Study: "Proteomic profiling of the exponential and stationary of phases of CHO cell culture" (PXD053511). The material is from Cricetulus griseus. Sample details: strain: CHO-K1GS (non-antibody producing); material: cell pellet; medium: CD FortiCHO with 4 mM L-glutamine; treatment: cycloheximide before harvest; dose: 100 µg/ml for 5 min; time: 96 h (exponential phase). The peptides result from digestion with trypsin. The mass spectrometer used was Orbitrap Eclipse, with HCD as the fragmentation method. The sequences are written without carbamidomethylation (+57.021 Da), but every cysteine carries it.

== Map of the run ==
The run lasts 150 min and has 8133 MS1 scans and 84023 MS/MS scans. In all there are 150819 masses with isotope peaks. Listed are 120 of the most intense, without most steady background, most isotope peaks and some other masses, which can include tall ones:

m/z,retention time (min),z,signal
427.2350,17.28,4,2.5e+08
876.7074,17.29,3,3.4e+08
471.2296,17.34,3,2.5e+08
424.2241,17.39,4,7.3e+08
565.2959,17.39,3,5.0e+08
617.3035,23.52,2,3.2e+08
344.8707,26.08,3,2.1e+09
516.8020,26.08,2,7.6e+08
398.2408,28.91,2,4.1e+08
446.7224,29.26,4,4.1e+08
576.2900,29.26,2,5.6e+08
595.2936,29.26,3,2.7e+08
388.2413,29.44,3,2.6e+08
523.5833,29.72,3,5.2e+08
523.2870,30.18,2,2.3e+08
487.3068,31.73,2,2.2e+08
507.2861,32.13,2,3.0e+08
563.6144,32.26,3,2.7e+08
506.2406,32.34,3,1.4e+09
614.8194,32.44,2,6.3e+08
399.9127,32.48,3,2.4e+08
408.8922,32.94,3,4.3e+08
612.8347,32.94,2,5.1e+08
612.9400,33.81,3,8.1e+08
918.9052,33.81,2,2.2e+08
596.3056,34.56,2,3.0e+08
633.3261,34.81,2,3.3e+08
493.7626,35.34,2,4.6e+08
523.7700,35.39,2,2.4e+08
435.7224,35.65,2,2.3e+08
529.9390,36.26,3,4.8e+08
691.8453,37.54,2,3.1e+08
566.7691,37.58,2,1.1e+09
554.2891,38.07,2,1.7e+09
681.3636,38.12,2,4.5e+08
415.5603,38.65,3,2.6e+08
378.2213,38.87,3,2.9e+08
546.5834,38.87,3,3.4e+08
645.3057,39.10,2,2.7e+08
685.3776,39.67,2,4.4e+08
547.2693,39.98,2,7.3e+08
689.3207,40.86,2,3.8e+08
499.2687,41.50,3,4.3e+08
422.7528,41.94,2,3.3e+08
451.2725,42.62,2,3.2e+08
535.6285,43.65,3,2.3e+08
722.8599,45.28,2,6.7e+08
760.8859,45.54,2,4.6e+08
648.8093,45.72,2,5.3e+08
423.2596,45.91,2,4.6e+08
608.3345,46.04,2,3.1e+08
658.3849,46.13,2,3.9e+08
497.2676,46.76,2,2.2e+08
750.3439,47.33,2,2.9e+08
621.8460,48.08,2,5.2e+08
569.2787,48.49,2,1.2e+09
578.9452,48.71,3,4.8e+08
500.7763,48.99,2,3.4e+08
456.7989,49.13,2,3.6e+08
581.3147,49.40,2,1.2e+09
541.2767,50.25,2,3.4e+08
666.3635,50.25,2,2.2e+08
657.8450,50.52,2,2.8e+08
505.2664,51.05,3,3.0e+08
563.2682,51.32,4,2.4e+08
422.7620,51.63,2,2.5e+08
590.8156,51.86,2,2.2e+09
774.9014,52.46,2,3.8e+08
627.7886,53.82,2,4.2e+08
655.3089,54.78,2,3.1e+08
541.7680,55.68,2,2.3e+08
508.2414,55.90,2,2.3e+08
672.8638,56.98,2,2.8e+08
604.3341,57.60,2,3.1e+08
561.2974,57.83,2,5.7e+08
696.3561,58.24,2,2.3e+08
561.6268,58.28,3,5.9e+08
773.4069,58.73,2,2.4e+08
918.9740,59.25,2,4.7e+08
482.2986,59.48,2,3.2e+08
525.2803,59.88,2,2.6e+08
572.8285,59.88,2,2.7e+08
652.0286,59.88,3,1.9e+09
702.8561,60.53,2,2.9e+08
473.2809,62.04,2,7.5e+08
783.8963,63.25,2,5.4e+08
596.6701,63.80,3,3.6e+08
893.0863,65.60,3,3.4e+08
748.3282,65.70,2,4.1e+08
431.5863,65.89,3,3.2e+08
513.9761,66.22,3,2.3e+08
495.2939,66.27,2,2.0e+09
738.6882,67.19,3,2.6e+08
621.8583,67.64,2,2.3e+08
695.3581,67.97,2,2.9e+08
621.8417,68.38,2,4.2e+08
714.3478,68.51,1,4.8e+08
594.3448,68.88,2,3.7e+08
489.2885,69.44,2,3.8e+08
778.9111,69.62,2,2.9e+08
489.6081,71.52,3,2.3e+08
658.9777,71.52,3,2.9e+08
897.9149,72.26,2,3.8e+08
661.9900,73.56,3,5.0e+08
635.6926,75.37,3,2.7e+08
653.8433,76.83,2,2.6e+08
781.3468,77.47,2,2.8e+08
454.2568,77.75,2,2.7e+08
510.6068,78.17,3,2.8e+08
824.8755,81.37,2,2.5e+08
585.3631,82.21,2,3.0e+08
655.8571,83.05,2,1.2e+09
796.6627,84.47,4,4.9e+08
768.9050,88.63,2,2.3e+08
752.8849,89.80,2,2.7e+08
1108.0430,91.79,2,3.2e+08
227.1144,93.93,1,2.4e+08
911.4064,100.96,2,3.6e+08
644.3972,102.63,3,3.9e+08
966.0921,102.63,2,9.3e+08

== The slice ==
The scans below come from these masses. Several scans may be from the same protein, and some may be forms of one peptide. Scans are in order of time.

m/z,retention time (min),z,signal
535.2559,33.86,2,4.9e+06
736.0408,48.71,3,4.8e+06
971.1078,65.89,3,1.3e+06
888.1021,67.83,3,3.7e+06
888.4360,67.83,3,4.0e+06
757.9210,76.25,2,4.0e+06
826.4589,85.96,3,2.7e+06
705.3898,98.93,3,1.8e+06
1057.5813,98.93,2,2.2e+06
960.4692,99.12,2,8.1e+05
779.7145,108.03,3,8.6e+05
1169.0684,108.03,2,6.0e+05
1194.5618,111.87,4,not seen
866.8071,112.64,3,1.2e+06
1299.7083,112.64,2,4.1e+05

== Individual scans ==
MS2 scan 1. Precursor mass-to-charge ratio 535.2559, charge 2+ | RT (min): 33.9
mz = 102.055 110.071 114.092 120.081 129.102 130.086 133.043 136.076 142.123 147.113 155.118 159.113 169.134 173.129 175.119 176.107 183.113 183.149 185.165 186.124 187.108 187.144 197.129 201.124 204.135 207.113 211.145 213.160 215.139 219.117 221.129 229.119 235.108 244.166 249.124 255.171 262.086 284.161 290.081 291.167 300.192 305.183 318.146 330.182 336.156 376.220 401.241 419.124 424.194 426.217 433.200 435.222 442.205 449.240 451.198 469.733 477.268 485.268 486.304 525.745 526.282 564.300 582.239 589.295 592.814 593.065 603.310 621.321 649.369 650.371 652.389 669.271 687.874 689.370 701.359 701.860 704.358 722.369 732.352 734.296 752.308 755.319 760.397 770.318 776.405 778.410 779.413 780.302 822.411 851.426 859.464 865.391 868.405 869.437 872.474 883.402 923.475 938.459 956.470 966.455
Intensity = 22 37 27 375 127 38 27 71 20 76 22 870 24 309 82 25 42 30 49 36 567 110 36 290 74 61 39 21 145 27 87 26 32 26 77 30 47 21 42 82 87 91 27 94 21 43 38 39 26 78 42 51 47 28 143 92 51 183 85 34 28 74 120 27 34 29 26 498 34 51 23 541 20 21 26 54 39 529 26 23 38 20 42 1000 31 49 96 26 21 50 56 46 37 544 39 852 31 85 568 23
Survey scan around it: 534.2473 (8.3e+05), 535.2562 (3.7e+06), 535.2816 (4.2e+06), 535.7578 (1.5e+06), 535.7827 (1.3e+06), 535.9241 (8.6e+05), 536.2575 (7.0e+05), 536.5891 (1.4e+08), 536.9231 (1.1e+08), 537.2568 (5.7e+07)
Candidate peptides:
#1 SVITSMCSGK (prob. 0.99)
From: Protein regulator of cytokinesis 1 (Prc1, A0A8C2LWU1)
Peak labels:
mz,ion
147.11,y1
204.14,y2
291.17,y3
451.20,y4
582.24,y5
669.27,y6
770.32,y7
883.40,y8
442.21,y8++
187.11,b2
300.19,b3
401.24,b4
129.10,y1-H2O
130.09,y1-NH3
186.12,y2-H2O
752.31,y7-H2O
865.39,y8-H2O
433.20,y8-H2O++
159.11,a2
185.17,internal VI-CO
187.14,internal IT-CO
197.13,internal IT-H2O
213.16,internal VI
215.14,internal IT
133.04,imm(C(cam))
Likely interfering peptide: ISFTGSTATGK [z=2] - b2 201.12, y3 305.18, y4 376.22, b4 449.24, y5 477.27, y6 564.30, y7 621.32, y8 722.37, y9 869.44, y10 956.47

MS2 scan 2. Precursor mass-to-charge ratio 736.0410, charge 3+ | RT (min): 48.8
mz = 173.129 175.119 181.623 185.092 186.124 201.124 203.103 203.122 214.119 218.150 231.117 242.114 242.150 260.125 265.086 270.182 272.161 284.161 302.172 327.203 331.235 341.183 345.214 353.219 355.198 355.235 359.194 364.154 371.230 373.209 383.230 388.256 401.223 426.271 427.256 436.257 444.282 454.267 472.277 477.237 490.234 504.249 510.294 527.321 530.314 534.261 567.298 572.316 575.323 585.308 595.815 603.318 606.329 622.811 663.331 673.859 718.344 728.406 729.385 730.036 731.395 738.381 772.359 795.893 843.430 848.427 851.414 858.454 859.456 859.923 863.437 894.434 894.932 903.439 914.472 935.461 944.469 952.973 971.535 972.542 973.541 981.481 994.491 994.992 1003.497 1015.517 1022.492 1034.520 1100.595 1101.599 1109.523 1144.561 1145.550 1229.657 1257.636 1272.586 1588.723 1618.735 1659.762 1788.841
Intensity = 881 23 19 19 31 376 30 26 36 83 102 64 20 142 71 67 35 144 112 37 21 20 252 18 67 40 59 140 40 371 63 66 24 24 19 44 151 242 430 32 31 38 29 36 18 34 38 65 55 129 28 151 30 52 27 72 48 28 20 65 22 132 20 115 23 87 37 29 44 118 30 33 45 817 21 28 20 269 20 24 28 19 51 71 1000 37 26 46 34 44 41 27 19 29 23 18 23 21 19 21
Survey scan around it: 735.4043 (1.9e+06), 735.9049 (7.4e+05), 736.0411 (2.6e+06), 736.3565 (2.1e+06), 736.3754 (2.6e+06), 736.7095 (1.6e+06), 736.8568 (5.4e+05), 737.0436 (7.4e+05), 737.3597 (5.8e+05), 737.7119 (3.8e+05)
Candidate peptides:
#1 TVTVSQDEGVRPSTTMEGLAK (prob. 0.99)
From: 3-ketoacyl-CoA thiolase B, peroxisomal (I79_013210, G3HQV4)
Peak labels:
mz,ion
218.15,y2
331.24,y3
388.26,y4
1034.52,y10
595.82,y11++
673.86,y13++
738.38,y14++
795.89,y15++
859.92,y16++
903.44,y17++
952.97,y18++
1003.50,y19++
201.12,b2
302.17,b3
994.99,b19++
371.23,y4-NH3
851.41,y16-NH3++
1788.84,y17-NH3
894.43,y17-H2O++
894.93,y17-NH3++
944.47,y18-NH3++
994.49,y19-H2O++
284.16,b3-H2O
383.23,b4-H2O
173.13,a2
730.04,p-H2O+++
185.09,internal PS
203.10,internal TT
242.15,internal GLA

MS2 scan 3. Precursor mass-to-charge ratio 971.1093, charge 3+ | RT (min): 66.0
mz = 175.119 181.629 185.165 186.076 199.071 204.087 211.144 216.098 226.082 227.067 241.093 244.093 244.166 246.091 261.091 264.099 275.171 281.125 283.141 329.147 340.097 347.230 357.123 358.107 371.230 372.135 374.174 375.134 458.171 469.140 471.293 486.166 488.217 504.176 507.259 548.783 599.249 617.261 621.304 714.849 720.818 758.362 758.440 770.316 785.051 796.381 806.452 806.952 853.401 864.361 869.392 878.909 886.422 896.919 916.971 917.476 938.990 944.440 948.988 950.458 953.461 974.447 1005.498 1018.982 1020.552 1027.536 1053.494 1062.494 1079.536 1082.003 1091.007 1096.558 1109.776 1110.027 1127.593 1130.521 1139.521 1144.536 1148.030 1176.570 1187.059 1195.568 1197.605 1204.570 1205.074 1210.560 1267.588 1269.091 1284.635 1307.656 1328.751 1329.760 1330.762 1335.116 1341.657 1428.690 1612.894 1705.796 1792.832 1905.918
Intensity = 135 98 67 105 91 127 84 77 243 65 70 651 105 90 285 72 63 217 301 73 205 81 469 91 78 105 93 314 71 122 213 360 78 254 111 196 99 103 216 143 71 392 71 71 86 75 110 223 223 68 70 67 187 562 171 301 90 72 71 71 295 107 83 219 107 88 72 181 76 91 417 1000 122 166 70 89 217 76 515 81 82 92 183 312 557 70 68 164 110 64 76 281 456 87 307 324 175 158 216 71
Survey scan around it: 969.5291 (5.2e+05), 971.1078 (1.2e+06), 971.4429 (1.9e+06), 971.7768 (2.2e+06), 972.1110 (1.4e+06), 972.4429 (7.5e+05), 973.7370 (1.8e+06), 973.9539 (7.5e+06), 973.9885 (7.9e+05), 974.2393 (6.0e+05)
Candidate peptides:
#1 ENMELNGSMLSGGYSGSTPLQHNCSIK (prob. 0.99)
From: Protein regulator of cytokinesis 1 (Prc1, A0A8C2LWU1)
Peak labels:
mz,ion
347.23,y3
507.26,y4
621.30,y5
758.36,y6
886.42,y7
1096.56,y9
548.78,y9++
1197.61,y10
1284.64,y11
1341.66,y12
1428.69,y13
714.85,y13++
796.38,y14++
1705.80,y16
853.40,y16++
1792.83,y17
896.92,y17++
1905.92,y18
953.46,y18++
1018.98,y19++
1062.49,y20++
1091.01,y21++
1148.03,y22++
1204.57,y23++
1269.09,y24++
244.09,b2
375.13,b3
504.18,b4
617.26,b5
869.39,y7-NH3
1079.54,y9-NH3
1053.49,y20-H2O++
1082.00,y21-H2O++
1139.52,y22-NH3++
1195.57,y23-H2O++
226.08,b2-H2O
227.07,b2-NH3
357.12,b3-H2O
358.11,b3-NH3
486.17,b4-H2O
599.25,b5-H2O
770.32,b7-H2O
216.10,a2
211.14,internal PL
246.09,internal NM
261.09,internal ME
374.17,internal MEL
488.22,internal NMEL
1205.07,y23++ 13C

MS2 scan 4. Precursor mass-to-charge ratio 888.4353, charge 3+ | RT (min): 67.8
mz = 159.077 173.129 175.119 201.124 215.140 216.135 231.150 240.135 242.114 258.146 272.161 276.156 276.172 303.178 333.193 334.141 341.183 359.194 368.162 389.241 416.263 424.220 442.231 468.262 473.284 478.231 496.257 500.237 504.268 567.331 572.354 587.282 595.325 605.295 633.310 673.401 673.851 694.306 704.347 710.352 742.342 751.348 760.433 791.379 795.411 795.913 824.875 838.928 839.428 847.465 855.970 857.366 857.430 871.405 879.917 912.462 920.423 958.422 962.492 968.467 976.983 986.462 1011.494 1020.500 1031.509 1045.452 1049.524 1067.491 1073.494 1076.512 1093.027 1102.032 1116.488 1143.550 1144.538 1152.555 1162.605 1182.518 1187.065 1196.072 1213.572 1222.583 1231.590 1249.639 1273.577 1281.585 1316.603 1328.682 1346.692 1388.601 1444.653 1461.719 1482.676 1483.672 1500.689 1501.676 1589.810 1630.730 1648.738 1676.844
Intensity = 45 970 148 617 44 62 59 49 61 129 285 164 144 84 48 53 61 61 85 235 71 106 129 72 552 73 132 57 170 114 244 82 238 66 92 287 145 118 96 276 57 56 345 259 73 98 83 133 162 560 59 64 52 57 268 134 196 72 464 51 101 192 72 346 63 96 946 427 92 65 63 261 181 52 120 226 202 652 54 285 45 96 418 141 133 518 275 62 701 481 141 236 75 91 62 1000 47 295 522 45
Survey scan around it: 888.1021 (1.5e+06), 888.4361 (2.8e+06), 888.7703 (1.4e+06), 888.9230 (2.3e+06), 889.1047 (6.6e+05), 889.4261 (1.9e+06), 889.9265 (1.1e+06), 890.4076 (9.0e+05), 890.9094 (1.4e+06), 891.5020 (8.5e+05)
Candidate peptides:
#1 SIASTYSEFSKDPSLSDSSTVGLQR as its M+1 isotope (prob. 0.99)
From: Protein regulator of cytokinesis 1 (Prc1, A0A8C2LWU1)
Peak labels:
mz,ion
175.12,y1
303.18,y2
416.26,y3
473.28,y4
572.35,y5
673.40,y6
760.43,y7
847.47,y8
962.49,y9
1049.52,y10
1162.61,y11
1249.64,y12
1346.69,y13
673.85,y13++
1461.72,y14
1589.81,y15
795.41,y15++
1676.84,y16
838.93,y16++
912.46,y17++
976.98,y18++
1020.50,y19++
1102.03,y20++
1152.56,y21++
1196.07,y22++
1231.59,y23++
201.12,b2
272.16,b3
359.19,b4
1316.60,b12
1500.69,b14
1031.51,y10-H2O
1328.68,y13-H2O
968.47,y18-NH3++
1011.49,y19-H2O++
1093.03,y20-H2O++
1143.55,y21-H2O++
1187.07,y22-H2O++
1222.58,y23-H2O++
341.18,b4-H2O
442.23,b5-H2O
605.30,b6-H2O
1482.68,b14-H2O
1483.67,b14-NH3
742.34,b14-NH3++
173.13,a2
159.08,internal AS
216.14,internal SK
240.14,internal TVG-H2O
258.15,internal TVG
478.23,internal FSKD
500.24,internal PSLSD
795.91,y15++ 13C
839.43,y16++ 13C

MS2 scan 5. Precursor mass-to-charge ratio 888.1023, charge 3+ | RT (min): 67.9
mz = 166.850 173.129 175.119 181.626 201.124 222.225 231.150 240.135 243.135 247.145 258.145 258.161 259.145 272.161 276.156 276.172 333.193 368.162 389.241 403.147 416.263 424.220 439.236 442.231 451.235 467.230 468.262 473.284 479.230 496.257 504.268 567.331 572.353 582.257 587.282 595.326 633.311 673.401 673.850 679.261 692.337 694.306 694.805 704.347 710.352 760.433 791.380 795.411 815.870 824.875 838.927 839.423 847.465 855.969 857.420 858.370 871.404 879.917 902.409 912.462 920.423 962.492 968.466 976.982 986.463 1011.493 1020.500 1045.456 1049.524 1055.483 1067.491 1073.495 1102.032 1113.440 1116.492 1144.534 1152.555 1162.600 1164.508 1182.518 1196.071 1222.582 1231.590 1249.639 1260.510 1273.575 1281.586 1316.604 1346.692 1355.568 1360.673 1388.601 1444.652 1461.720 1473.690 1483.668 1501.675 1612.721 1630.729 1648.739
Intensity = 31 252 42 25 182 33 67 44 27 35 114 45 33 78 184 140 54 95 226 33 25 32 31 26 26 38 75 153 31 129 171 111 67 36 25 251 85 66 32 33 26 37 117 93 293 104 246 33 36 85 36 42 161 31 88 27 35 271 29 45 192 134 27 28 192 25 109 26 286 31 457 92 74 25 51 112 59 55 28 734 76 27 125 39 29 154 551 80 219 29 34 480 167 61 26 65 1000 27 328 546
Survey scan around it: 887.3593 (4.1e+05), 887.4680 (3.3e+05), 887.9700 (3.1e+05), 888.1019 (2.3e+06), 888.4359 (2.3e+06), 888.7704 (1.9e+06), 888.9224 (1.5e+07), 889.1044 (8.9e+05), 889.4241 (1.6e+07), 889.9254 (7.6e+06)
Candidate peptides:
#1 SIASTYSEFSKDPSLSDSSTVGLQR (prob. 0.99)
From: Protein regulator of cytokinesis 1 (Prc1, A0A8C2LWU1)
Peak labels:
mz,ion
175.12,y1
416.26,y3
473.28,y4
572.35,y5
673.40,y6
760.43,y7
847.47,y8
962.49,y9
1049.52,y10
1162.60,y11
1249.64,y12
1346.69,y13
673.85,y13++
1461.72,y14
795.41,y15++
838.93,y16++
912.46,y17++
976.98,y18++
1020.50,y19++
1102.03,y20++
1152.56,y21++
1196.07,y22++
1231.59,y23++
201.12,b2
272.16,b3
1316.60,b12
968.47,y18-NH3++
1011.49,y19-H2O++
1222.58,y23-H2O++
442.23,b5-H2O
1483.67,b14-NH3
173.13,a2
240.14,internal TVG-H2O
258.15,internal TVG
839.42,y16++ 13C

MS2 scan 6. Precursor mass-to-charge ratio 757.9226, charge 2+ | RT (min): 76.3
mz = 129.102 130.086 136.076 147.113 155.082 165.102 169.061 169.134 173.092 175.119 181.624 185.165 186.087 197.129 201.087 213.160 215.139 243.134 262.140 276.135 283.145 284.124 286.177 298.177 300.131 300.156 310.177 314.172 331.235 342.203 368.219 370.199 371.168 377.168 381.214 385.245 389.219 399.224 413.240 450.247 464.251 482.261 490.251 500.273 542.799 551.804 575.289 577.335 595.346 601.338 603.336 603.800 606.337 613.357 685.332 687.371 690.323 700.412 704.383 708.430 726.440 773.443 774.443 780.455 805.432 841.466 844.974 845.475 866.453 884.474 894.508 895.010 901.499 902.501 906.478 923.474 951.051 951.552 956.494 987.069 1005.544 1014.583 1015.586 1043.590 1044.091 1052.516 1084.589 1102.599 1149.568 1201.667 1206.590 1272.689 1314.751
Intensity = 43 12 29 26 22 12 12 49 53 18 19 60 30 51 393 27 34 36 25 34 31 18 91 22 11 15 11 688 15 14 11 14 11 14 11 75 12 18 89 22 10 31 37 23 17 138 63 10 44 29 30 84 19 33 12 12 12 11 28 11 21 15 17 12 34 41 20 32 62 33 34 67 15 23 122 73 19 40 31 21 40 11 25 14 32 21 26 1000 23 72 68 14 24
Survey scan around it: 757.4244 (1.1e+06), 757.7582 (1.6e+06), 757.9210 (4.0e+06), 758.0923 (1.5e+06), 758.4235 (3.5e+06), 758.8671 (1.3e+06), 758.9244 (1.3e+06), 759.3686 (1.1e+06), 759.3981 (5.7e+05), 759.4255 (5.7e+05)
Candidate peptides:
#1 AEIVPVTTTILDDK (prob. 0.99)
From: 3-ketoacyl-CoA thiolase B, peroxisomal (I79_013210, G3HQV4)
Peak labels:
mz,ion
147.11,y1
262.14,y2
377.17,y3
490.25,y4
603.34,y5
704.38,y6
805.43,y7
906.48,y8
1005.54,y9
1102.60,y10
551.80,y10++
1201.67,y11
601.34,y11++
1314.75,y12
201.09,b2
314.17,b3
413.24,b4
129.10,y1-H2O
130.09,y1-NH3
1084.59,y10-H2O
542.80,y10-H2O++
173.09,a2
286.18,a3
385.25,a4
169.13,internal VP-CO
185.17,internal IV-CO
197.13,internal VP
213.16,internal IV
215.14,internal TI
243.13,internal EI
298.18,internal PVT
342.20,internal EIV
399.22,internal PVTT
500.27,internal PVTTT
613.36,internal PVTTTI
Likely interfering peptide: FYGPEGPYGVFAGR [z=2] - y1 175.12, y4 450.25, y6 606.34, y8 866.45, y9 923.47, y10 1052.52, y11 1149.57, y12 1206.59

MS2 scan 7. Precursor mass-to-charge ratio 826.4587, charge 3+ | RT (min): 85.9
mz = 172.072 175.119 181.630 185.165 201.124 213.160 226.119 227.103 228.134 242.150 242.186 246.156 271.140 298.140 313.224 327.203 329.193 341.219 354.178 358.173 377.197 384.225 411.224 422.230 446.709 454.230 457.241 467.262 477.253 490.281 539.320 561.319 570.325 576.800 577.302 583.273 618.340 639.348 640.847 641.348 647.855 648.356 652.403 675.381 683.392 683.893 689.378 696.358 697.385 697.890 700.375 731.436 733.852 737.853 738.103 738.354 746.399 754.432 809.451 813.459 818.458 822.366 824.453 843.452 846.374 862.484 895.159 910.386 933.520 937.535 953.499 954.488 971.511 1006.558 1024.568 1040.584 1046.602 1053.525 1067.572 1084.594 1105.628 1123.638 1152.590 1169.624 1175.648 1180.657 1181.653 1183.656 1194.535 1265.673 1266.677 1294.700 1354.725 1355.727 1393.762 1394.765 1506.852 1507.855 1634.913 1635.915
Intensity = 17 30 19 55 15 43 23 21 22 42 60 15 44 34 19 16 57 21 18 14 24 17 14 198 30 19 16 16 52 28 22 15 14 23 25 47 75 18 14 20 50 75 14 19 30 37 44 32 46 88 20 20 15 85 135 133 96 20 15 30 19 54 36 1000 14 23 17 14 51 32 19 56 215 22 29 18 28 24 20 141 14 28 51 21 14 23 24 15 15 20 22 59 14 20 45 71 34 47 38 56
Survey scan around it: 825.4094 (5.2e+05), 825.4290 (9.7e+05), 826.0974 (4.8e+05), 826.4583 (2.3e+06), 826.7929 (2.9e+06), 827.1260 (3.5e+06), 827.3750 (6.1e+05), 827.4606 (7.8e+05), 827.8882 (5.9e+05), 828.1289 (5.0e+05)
Candidate peptides:
#1 LKPEALGDISVGNVLQPGAGAIMAR (prob. 0.99)
From: 3-ketoacyl-CoA thiolase B, peroxisomal (I79_013210, G3HQV4)
Peak labels:
mz,ion
175.12,y1
246.16,y2
377.20,y3
490.28,y4
561.32,y5
618.34,y6
689.38,y7
746.40,y8
843.45,y9
422.23,y9++
971.51,y10
1084.59,y11
1183.66,y12
1354.73,y14
242.19,b2
539.32,b5
652.40,b6
824.45,b8
937.54,b9
1024.57,b10
1123.64,b11
1180.66,b12
1294.70,b13
647.86,b13++
1393.76,b14
697.39,b14++
1506.85,b15
1634.91,b16
954.49,y10-NH3
1067.57,y11-NH3
640.85,y13-NH3++
1635.92,y17-H2O
818.46,y17-H2O++
1006.56,b10-H2O
1105.63,b11-H2O
809.45,b16-NH3++
172.07,internal GN
185.17,internal VL-CO
201.12,internal IS
213.16,internal VL
226.12,internal QP
227.10,internal PE
242.15,internal LQ
271.14,internal VGN
298.14,internal PEA
327.20,internal NVL
341.22,internal VLQ
354.18,internal QPGA
358.17,internal SVGN
384.23,internal GNVL
411.22,internal PEAL
467.26,internal PGAGAI
583.27,internal PEALGD
641.35,y13-NH3++ 13C
648.36,b13++ 13C
1181.65,b12 13C
1355.73,y14 13C
1394.77,b14 13C
1507.86,b15 13C

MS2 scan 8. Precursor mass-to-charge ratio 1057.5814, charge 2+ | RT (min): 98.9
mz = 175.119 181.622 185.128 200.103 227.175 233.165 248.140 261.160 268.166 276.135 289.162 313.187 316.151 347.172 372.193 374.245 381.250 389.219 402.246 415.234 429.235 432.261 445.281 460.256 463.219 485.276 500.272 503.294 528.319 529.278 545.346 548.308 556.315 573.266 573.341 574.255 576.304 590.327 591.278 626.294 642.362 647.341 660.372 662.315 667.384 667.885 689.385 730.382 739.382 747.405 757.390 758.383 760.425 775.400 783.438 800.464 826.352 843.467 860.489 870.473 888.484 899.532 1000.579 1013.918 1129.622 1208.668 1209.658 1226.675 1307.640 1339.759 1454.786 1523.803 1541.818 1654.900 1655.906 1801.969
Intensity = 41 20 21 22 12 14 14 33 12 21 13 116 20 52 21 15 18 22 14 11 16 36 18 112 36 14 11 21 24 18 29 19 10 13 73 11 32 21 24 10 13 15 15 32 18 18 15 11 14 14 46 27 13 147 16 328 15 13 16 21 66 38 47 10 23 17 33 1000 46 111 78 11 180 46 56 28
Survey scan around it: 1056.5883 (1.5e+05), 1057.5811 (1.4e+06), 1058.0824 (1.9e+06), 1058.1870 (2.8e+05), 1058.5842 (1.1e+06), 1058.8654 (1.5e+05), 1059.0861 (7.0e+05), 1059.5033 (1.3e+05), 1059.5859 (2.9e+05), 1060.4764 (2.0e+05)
Candidate peptides:
#1 IAQFLSDIPETVPLSTINR (prob. 0.99)
From: 3-ketoacyl-CoA thiolase B, peroxisomal (I79_013210, G3HQV4)
Peak labels:
mz,ion
175.12,y1
289.16,y2
402.25,y3
503.29,y4
590.33,y5
800.46,y7
899.53,y8
1000.58,y9
1129.62,y10
1226.68,y11
1339.76,y12
1454.79,y13
1541.82,y14
1654.90,y15
1801.97,y16
185.13,b2
313.19,b3
460.26,b4
573.34,b5
660.37,b6
775.40,b7
888.48,b8
783.44,y7-NH3
1208.67,y11-H2O
1209.66,y11-NH3
1523.80,y14-H2O
556.32,b5-NH3
642.36,b6-H2O
757.39,b7-H2O
870.47,b8-H2O
432.26,a4
545.35,a5
747.41,a7
860.49,a8
200.10,internal AQ
233.17,internal FL-CO
248.14,internal QF-CO
261.16,internal FL
276.14,internal QF
316.15,internal LSD
347.17,internal AQF
389.22,internal QFL
429.24,internal LSDI
463.22,internal FLSD
1655.91,y15 13C

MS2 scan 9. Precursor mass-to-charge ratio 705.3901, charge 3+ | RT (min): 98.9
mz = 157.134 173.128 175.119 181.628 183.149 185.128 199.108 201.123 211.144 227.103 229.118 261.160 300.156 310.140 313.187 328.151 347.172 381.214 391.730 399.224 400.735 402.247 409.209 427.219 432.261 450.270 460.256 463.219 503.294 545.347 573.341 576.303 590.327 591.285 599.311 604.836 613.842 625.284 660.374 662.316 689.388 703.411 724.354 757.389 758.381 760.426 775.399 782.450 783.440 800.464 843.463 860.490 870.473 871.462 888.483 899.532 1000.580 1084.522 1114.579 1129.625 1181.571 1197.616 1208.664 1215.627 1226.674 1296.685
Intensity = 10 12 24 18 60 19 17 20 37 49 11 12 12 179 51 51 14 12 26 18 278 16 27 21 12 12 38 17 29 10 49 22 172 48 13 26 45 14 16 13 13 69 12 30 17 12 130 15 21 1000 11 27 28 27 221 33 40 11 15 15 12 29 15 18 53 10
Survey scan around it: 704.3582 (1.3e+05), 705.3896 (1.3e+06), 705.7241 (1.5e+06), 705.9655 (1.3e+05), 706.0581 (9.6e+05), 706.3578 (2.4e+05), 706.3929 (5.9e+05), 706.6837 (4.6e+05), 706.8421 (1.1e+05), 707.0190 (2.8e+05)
Same neutral mass as scan 8, at another charge and at about the same time. The peaks in common include scan 8's y3, y4, y5, y7, y8, y9, y10 and y11.
Candidate peptides:
#1 IAQFLSDIPETVPLSTINR (prob. 0.99)
From: 3-ketoacyl-CoA thiolase B, peroxisomal (I79_013210, G3HQV4)
Peak labels:
mz,ion
175.12,y1
402.25,y3
503.29,y4
590.33,y5
703.41,y6
800.46,y7
400.74,y7++
899.53,y8
450.27,y8++
1000.58,y9
1129.63,y10
1226.67,y11
613.84,y11++
185.13,b2
313.19,b3
460.26,b4
573.34,b5
660.37,b6
775.40,b7
888.48,b8
1114.58,b10
1215.63,b11
782.45,y7-H2O
783.44,y7-NH3
391.73,y7-H2O++
1208.66,y11-H2O
604.84,y11-H2O++
757.39,b7-H2O
870.47,b8-H2O
871.46,b8-NH3
1197.62,b11-H2O
1296.69,b12-H2O
157.13,a2
432.26,a4
545.35,a5
860.49,a8
173.13,internal LS-CO
183.15,internal IP-CO
199.11,internal PE-CO
201.12,internal LS
211.14,internal IP
227.10,internal PE
229.12,internal DI
261.16,internal FL
310.14,internal PET-H2O
328.15,internal PET
347.17,internal AQF
399.22,internal PLST
427.22,internal PETV
463.22,internal FLSD

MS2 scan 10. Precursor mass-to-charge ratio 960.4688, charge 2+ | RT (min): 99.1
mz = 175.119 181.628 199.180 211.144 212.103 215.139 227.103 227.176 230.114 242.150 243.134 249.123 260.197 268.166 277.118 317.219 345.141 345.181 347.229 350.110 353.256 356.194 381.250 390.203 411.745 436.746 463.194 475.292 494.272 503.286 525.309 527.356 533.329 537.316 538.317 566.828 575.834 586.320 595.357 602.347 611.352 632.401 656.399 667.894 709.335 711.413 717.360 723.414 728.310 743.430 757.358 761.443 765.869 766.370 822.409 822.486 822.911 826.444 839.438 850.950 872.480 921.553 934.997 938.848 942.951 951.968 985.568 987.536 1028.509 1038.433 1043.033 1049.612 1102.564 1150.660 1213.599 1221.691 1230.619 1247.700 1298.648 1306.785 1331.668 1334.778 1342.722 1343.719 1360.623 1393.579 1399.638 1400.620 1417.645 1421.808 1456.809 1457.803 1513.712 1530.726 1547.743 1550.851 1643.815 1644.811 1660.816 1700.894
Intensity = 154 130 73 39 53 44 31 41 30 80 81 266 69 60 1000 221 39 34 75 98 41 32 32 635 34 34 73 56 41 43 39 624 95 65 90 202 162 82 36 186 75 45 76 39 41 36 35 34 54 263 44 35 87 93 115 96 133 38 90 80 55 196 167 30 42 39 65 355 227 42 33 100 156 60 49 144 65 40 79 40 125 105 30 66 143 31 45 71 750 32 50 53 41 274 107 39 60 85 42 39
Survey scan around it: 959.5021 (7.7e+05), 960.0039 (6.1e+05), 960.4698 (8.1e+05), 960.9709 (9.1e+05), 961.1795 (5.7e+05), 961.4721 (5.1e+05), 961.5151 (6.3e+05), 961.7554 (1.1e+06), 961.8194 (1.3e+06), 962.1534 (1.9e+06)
Candidate peptides: no reliable match
Part of the spectrum fits: RPLIDQVVQTALSETQDPEEVSVTVK [z=3] - y3 347.23, y5 533.33, b5 595.36, y6 632.40, b6 723.41, y7 761.44, b7 822.49, b8 921.55, y9 987.54, b9 1049.61, y10 1102.56, b10 1150.66, b11 1221.69, y11 1230.62, y12 1331.67, b12 1334.78, b13 1421.81, y14 1547.74, b14 1550.85

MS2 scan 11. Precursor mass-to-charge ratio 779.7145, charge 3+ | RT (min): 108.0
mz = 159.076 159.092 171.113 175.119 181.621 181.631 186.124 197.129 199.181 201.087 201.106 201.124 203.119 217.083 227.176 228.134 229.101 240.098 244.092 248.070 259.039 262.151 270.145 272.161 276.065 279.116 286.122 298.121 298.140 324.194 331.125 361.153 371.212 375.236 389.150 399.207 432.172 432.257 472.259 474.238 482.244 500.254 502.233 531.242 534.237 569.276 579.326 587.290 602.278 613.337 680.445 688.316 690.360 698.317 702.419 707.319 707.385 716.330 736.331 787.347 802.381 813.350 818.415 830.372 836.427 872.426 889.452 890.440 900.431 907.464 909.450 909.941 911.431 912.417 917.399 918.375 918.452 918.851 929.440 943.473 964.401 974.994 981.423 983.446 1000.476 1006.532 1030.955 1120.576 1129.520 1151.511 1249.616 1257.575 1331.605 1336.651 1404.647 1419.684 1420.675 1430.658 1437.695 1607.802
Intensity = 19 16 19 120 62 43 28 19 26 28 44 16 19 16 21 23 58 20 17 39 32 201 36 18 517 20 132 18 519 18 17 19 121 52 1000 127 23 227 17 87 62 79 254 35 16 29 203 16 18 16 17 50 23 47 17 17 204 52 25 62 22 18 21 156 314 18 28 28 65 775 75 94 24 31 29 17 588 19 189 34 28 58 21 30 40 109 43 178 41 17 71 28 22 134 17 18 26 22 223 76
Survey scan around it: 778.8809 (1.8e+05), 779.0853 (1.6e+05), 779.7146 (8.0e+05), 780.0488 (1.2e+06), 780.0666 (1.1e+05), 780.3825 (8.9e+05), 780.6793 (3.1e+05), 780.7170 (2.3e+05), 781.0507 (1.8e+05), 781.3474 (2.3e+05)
Candidate peptides:
#1 DCLIPMGITSENVAEQFGISR (prob. 0.99)
From: 3-ketoacyl-CoA thiolase B, peroxisomal (I79_013210, G3HQV4)
Peak labels:
mz,ion
175.12,y1
262.15,y2
375.24,y3
432.26,y4
579.33,y5
707.39,y6
836.43,y7
907.46,y8
1006.53,y9
1120.58,y10
1249.62,y11
1336.65,y12
1437.70,y13
1607.80,y15
918.45,y17++
974.99,y18++
276.07,b2
389.15,b3
502.23,b4
787.35,b7
900.43,b8
1331.61,b12
1430.66,b13
690.36,y6-NH3
818.42,y7-H2O
889.45,y8-H2O
890.44,y8-NH3
1419.68,y13-H2O
1420.68,y13-NH3
909.45,y17-H2O++
909.94,y17-NH3++
248.07,a2
361.15,a3
474.24,a4
171.11,internal GI
199.18,internal LI-CO
201.09,internal AE
201.11,internal PM-CO
201.12,internal IS
217.08,internal SE
227.18,internal LI
229.10,internal PM
244.09,internal EN
272.16,internal GIT
286.12,internal PMG
331.13,internal SEN
399.21,internal IPMG
432.17,internal TSEN
500.25,internal PMGIT
587.29,internal PMGITS

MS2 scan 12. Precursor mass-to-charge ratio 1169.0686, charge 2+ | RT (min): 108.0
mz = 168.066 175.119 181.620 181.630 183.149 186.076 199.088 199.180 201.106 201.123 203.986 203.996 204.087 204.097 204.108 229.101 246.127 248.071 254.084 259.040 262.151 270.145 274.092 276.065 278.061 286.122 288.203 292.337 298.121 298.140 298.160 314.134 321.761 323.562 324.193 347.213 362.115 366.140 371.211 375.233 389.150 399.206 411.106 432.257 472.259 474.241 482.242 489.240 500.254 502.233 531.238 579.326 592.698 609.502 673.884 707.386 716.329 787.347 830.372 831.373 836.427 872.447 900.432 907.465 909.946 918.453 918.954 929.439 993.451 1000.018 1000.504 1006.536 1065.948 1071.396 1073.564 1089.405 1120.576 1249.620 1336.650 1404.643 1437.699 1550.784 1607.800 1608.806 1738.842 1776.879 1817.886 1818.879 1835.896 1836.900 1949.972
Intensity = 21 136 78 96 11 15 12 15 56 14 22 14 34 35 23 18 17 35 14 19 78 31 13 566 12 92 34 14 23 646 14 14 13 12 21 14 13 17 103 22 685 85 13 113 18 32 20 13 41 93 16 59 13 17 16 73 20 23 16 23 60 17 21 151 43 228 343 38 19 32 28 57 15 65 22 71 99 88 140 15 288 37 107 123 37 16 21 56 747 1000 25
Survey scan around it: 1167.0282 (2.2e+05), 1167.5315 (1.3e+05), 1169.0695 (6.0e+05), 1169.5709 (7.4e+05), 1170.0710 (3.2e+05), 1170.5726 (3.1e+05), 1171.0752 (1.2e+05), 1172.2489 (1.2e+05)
Same neutral mass as scan 11, at another charge and at about the same time. Shared peaks include that scan's y8, y9, y10, y11, y12, y13, y15 and y17++.
Candidate peptides:
#1 DCLIPMGITSENVAEQFGISR (prob. 0.99)
From: 3-ketoacyl-CoA thiolase B, peroxisomal (I79_013210, G3HQV4)
Peak labels:
mz,ion
175.12,y1
262.15,y2
375.23,y3
432.26,y4
579.33,y5
707.39,y6
836.43,y7
907.47,y8
1006.54,y9
1120.58,y10
1249.62,y11
1336.65,y12
1437.70,y13
1550.78,y14
1607.80,y15
1738.84,y16
1835.90,y17
918.45,y17++
276.07,b2
389.15,b3
502.23,b4
787.35,b7
900.43,b8
1817.89,y17-H2O
1818.88,y17-NH3
909.95,y17-NH3++
248.07,a2
474.24,a4
201.11,internal PM-CO
201.12,internal IS
229.10,internal PM
286.12,internal PMG
399.21,internal IPMG
500.25,internal PMGIT
918.95,y17++ 13C
1608.81,y15 13C
1836.90,y17 13C

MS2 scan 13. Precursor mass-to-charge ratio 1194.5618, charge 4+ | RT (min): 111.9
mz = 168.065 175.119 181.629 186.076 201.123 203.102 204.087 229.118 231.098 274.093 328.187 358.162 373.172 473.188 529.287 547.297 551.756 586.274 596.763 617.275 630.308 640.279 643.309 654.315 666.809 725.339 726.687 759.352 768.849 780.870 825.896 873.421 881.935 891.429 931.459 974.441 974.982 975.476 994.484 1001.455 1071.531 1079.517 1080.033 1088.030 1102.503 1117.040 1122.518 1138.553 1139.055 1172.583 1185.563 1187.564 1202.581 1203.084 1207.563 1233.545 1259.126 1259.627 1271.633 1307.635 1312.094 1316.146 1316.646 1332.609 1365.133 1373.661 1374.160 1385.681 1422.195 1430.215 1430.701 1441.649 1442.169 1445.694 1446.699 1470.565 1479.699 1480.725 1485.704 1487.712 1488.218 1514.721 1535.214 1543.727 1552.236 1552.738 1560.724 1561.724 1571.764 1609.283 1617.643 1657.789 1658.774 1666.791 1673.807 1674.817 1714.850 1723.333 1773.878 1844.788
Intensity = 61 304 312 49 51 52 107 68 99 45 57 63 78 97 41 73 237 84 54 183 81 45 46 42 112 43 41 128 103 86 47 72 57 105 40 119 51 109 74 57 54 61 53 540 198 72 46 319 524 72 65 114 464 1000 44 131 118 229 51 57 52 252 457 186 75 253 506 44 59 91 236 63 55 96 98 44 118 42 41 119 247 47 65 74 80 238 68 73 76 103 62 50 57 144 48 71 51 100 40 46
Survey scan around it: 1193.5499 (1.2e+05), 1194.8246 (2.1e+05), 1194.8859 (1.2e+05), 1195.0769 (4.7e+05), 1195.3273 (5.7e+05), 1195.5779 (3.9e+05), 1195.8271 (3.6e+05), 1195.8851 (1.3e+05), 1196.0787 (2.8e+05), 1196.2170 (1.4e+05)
Candidate peptides: no confident match

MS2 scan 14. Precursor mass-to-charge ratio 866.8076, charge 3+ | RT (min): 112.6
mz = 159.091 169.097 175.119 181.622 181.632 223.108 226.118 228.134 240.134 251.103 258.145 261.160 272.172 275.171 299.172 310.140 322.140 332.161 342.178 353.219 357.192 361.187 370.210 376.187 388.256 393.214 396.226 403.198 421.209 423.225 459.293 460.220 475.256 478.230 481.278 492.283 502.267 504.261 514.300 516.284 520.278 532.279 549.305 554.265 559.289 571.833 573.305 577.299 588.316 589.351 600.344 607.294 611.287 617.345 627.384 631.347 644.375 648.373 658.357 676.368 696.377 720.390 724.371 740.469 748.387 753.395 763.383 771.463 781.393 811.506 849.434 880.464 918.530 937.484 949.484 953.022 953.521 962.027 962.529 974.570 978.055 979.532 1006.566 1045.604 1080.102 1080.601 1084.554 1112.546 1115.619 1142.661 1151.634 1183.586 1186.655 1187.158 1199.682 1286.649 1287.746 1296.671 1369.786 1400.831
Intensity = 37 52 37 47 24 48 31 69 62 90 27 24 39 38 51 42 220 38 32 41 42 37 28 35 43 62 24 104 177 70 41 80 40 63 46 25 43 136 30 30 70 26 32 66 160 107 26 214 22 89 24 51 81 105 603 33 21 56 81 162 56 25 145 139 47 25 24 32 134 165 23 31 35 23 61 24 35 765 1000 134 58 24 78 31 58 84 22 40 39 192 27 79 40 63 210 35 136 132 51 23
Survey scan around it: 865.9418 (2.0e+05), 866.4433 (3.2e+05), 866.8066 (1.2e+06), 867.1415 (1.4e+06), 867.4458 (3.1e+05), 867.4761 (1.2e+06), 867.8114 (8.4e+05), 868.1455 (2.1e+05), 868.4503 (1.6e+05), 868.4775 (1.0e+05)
Candidate peptides:
#1 SYAVVGVPPDIMGIGPAYAIPAALQK (prob. 0.99)
From: 3-ketoacyl-CoA thiolase B, peroxisomal (I79_013210, G3HQV4)
Peak labels:
mz,ion
275.17,y2
388.26,y3
459.29,y4
627.38,y6
740.47,y7
811.51,y8
974.57,y9
1045.60,y10
1142.66,y11
571.83,y11++
1199.68,y12
600.34,y12++
1369.79,y14
962.03,y19++
251.10,b2
322.14,b3
421.21,b4
520.28,b5
577.30,b6
676.37,b7
1286.65,b13
258.15,y2-NH3
648.37,y13-NH3++
953.02,y19-H2O++
953.52,y19-NH3++
1080.60,y22-H2O++
403.20,b4-H2O
502.27,b5-H2O
559.29,b6-H2O
658.36,b7-H2O
223.11,a2
393.21,a4
492.28,a5
549.31,a6
169.10,internal PA
226.12,internal GPA
240.13,internal PAA
310.14,internal PPD
332.16,internal PAY
353.22,internal VGVP
423.23,internal PPDI
481.28,internal PAALQ
516.28,internal PAYAI
554.27,internal PPDIM
611.29,internal PPDIMG
962.53,y19++ 13C
Likely interfering peptide: VQAAAFGPDQTLLPLVHVLDLEPR [z=3] - y1 175.12, b2 228.13, y2 272.17, b3 299.17, b4 370.21, y4 514.30, b6 588.32, y11 1287.75, y12 1400.83

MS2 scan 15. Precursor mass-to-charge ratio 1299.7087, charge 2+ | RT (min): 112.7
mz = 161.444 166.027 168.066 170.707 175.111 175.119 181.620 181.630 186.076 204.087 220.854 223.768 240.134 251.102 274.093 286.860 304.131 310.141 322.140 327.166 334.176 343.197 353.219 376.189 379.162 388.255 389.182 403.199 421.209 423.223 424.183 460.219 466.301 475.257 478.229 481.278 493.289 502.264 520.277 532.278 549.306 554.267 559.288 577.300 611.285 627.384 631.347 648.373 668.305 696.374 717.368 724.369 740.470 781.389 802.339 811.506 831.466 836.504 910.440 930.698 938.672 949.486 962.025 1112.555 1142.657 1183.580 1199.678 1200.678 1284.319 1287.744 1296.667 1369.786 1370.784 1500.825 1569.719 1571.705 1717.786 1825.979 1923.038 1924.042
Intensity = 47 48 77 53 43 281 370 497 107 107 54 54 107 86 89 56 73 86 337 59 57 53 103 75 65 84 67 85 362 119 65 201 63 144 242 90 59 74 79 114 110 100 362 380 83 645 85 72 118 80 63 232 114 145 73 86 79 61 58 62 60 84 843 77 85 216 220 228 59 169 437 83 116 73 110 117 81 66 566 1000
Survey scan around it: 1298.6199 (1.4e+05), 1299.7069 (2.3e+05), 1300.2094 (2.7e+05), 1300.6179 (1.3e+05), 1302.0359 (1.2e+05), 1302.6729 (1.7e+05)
The same neutral mass as scan 14, at another charge and at about the same time. The peaks in common include that scan's y3, y6, y7, y8, y11, y12, y14 and y19++.
Candidate peptides:
#1 SYAVVGVPPDIMGIGPAYAIPAALQK (prob. 0.99)
From: 3-ketoacyl-CoA thiolase B, peroxisomal (I79_013210, G3HQV4)
Peak labels:
mz,ion
388.26,y3
627.38,y6
740.47,y7
811.51,y8
1142.66,y11
1199.68,y12
1369.79,y14
1500.83,y15
1825.98,y18
1923.04,y19
962.03,y19++
251.10,b2
322.14,b3
421.21,b4
520.28,b5
577.30,b6
648.37,y13-NH3++
304.13,b3-H2O
403.20,b4-H2O
502.26,b5-H2O
559.29,b6-H2O
549.31,a6
240.13,internal PAA
310.14,internal PPD
334.18,internal YAV
353.22,internal VGVP
389.18,internal GPAY
423.22,internal PPDI
481.28,internal PAALQ
554.27,internal PPDIM
611.29,internal PPDIMG
1200.68,y12 13C
1370.78,y14 13C
1924.04,y19 13C

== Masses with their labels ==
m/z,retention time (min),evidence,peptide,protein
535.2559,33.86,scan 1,SVITSMCSGK,Prc1
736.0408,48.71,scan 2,TVTVSQDEGVRPSTTMEGLAK,"3-ketoacyl-CoA thiolase B, peroxisomal (G3HQV4)"
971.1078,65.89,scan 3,ENMELNGSMLSGGYSGSTPLQHNCSIK,Prc1
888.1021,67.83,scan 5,SIASTYSEFSKDPSLSDSSTVGLQR,Prc1
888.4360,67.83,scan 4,SIASTYSEFSKDPSLSDSSTVGLQR as its M+1 isotope,Prc1
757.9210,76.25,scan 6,AEIVPVTTTILDDK,"3-ketoacyl-CoA thiolase B, peroxisomal (G3HQV4)"
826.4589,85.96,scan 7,LKPEALGDISVGNVLQPGAGAIMAR,"3-ketoacyl-CoA thiolase B, peroxisomal (G3HQV4)"
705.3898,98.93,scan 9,IAQFLSDIPETVPLSTINR,"3-ketoacyl-CoA thiolase B, peroxisomal (G3HQV4)"
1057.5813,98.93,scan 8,IAQFLSDIPETVPLSTINR,"3-ketoacyl-CoA thiolase B, peroxisomal (G3HQV4)"
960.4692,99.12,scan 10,not assigned,-
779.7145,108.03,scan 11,DCLIPMGITSENVAEQFGISR,"3-ketoacyl-CoA thiolase B, peroxisomal (G3HQV4)"
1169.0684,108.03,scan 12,DCLIPMGITSENVAEQFGISR,"3-ketoacyl-CoA thiolase B, peroxisomal (G3HQV4)"
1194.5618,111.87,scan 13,not assigned,-
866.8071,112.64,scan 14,SYAVVGVPPDIMGIGPAYAIPAALQK,"3-ketoacyl-CoA thiolase B, peroxisomal (G3HQV4)"
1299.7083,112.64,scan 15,SYAVVGVPPDIMGIGPAYAIPAALQK,"3-ketoacyl-CoA thiolase B, peroxisomal (G3HQV4)"

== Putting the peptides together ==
- Scans 1, 3, 4 and 5: 3 peptides of Protein regulator of cytokinesis 1 (Prc1, A0A8C2LWU1). These scans cover residues 525-534 and 547-598 of its 620 residues.
- Scans 2, 6, 7, 8, 9, 11, 12, 14 and 15: 6 peptides of 3-ketoacyl-CoA thiolase B, peroxisomal (I79_013210, G3HQV4). These scans cover residues 26-69, 124-144, 169-182, 187-207 and 254-279 of its 372 residues.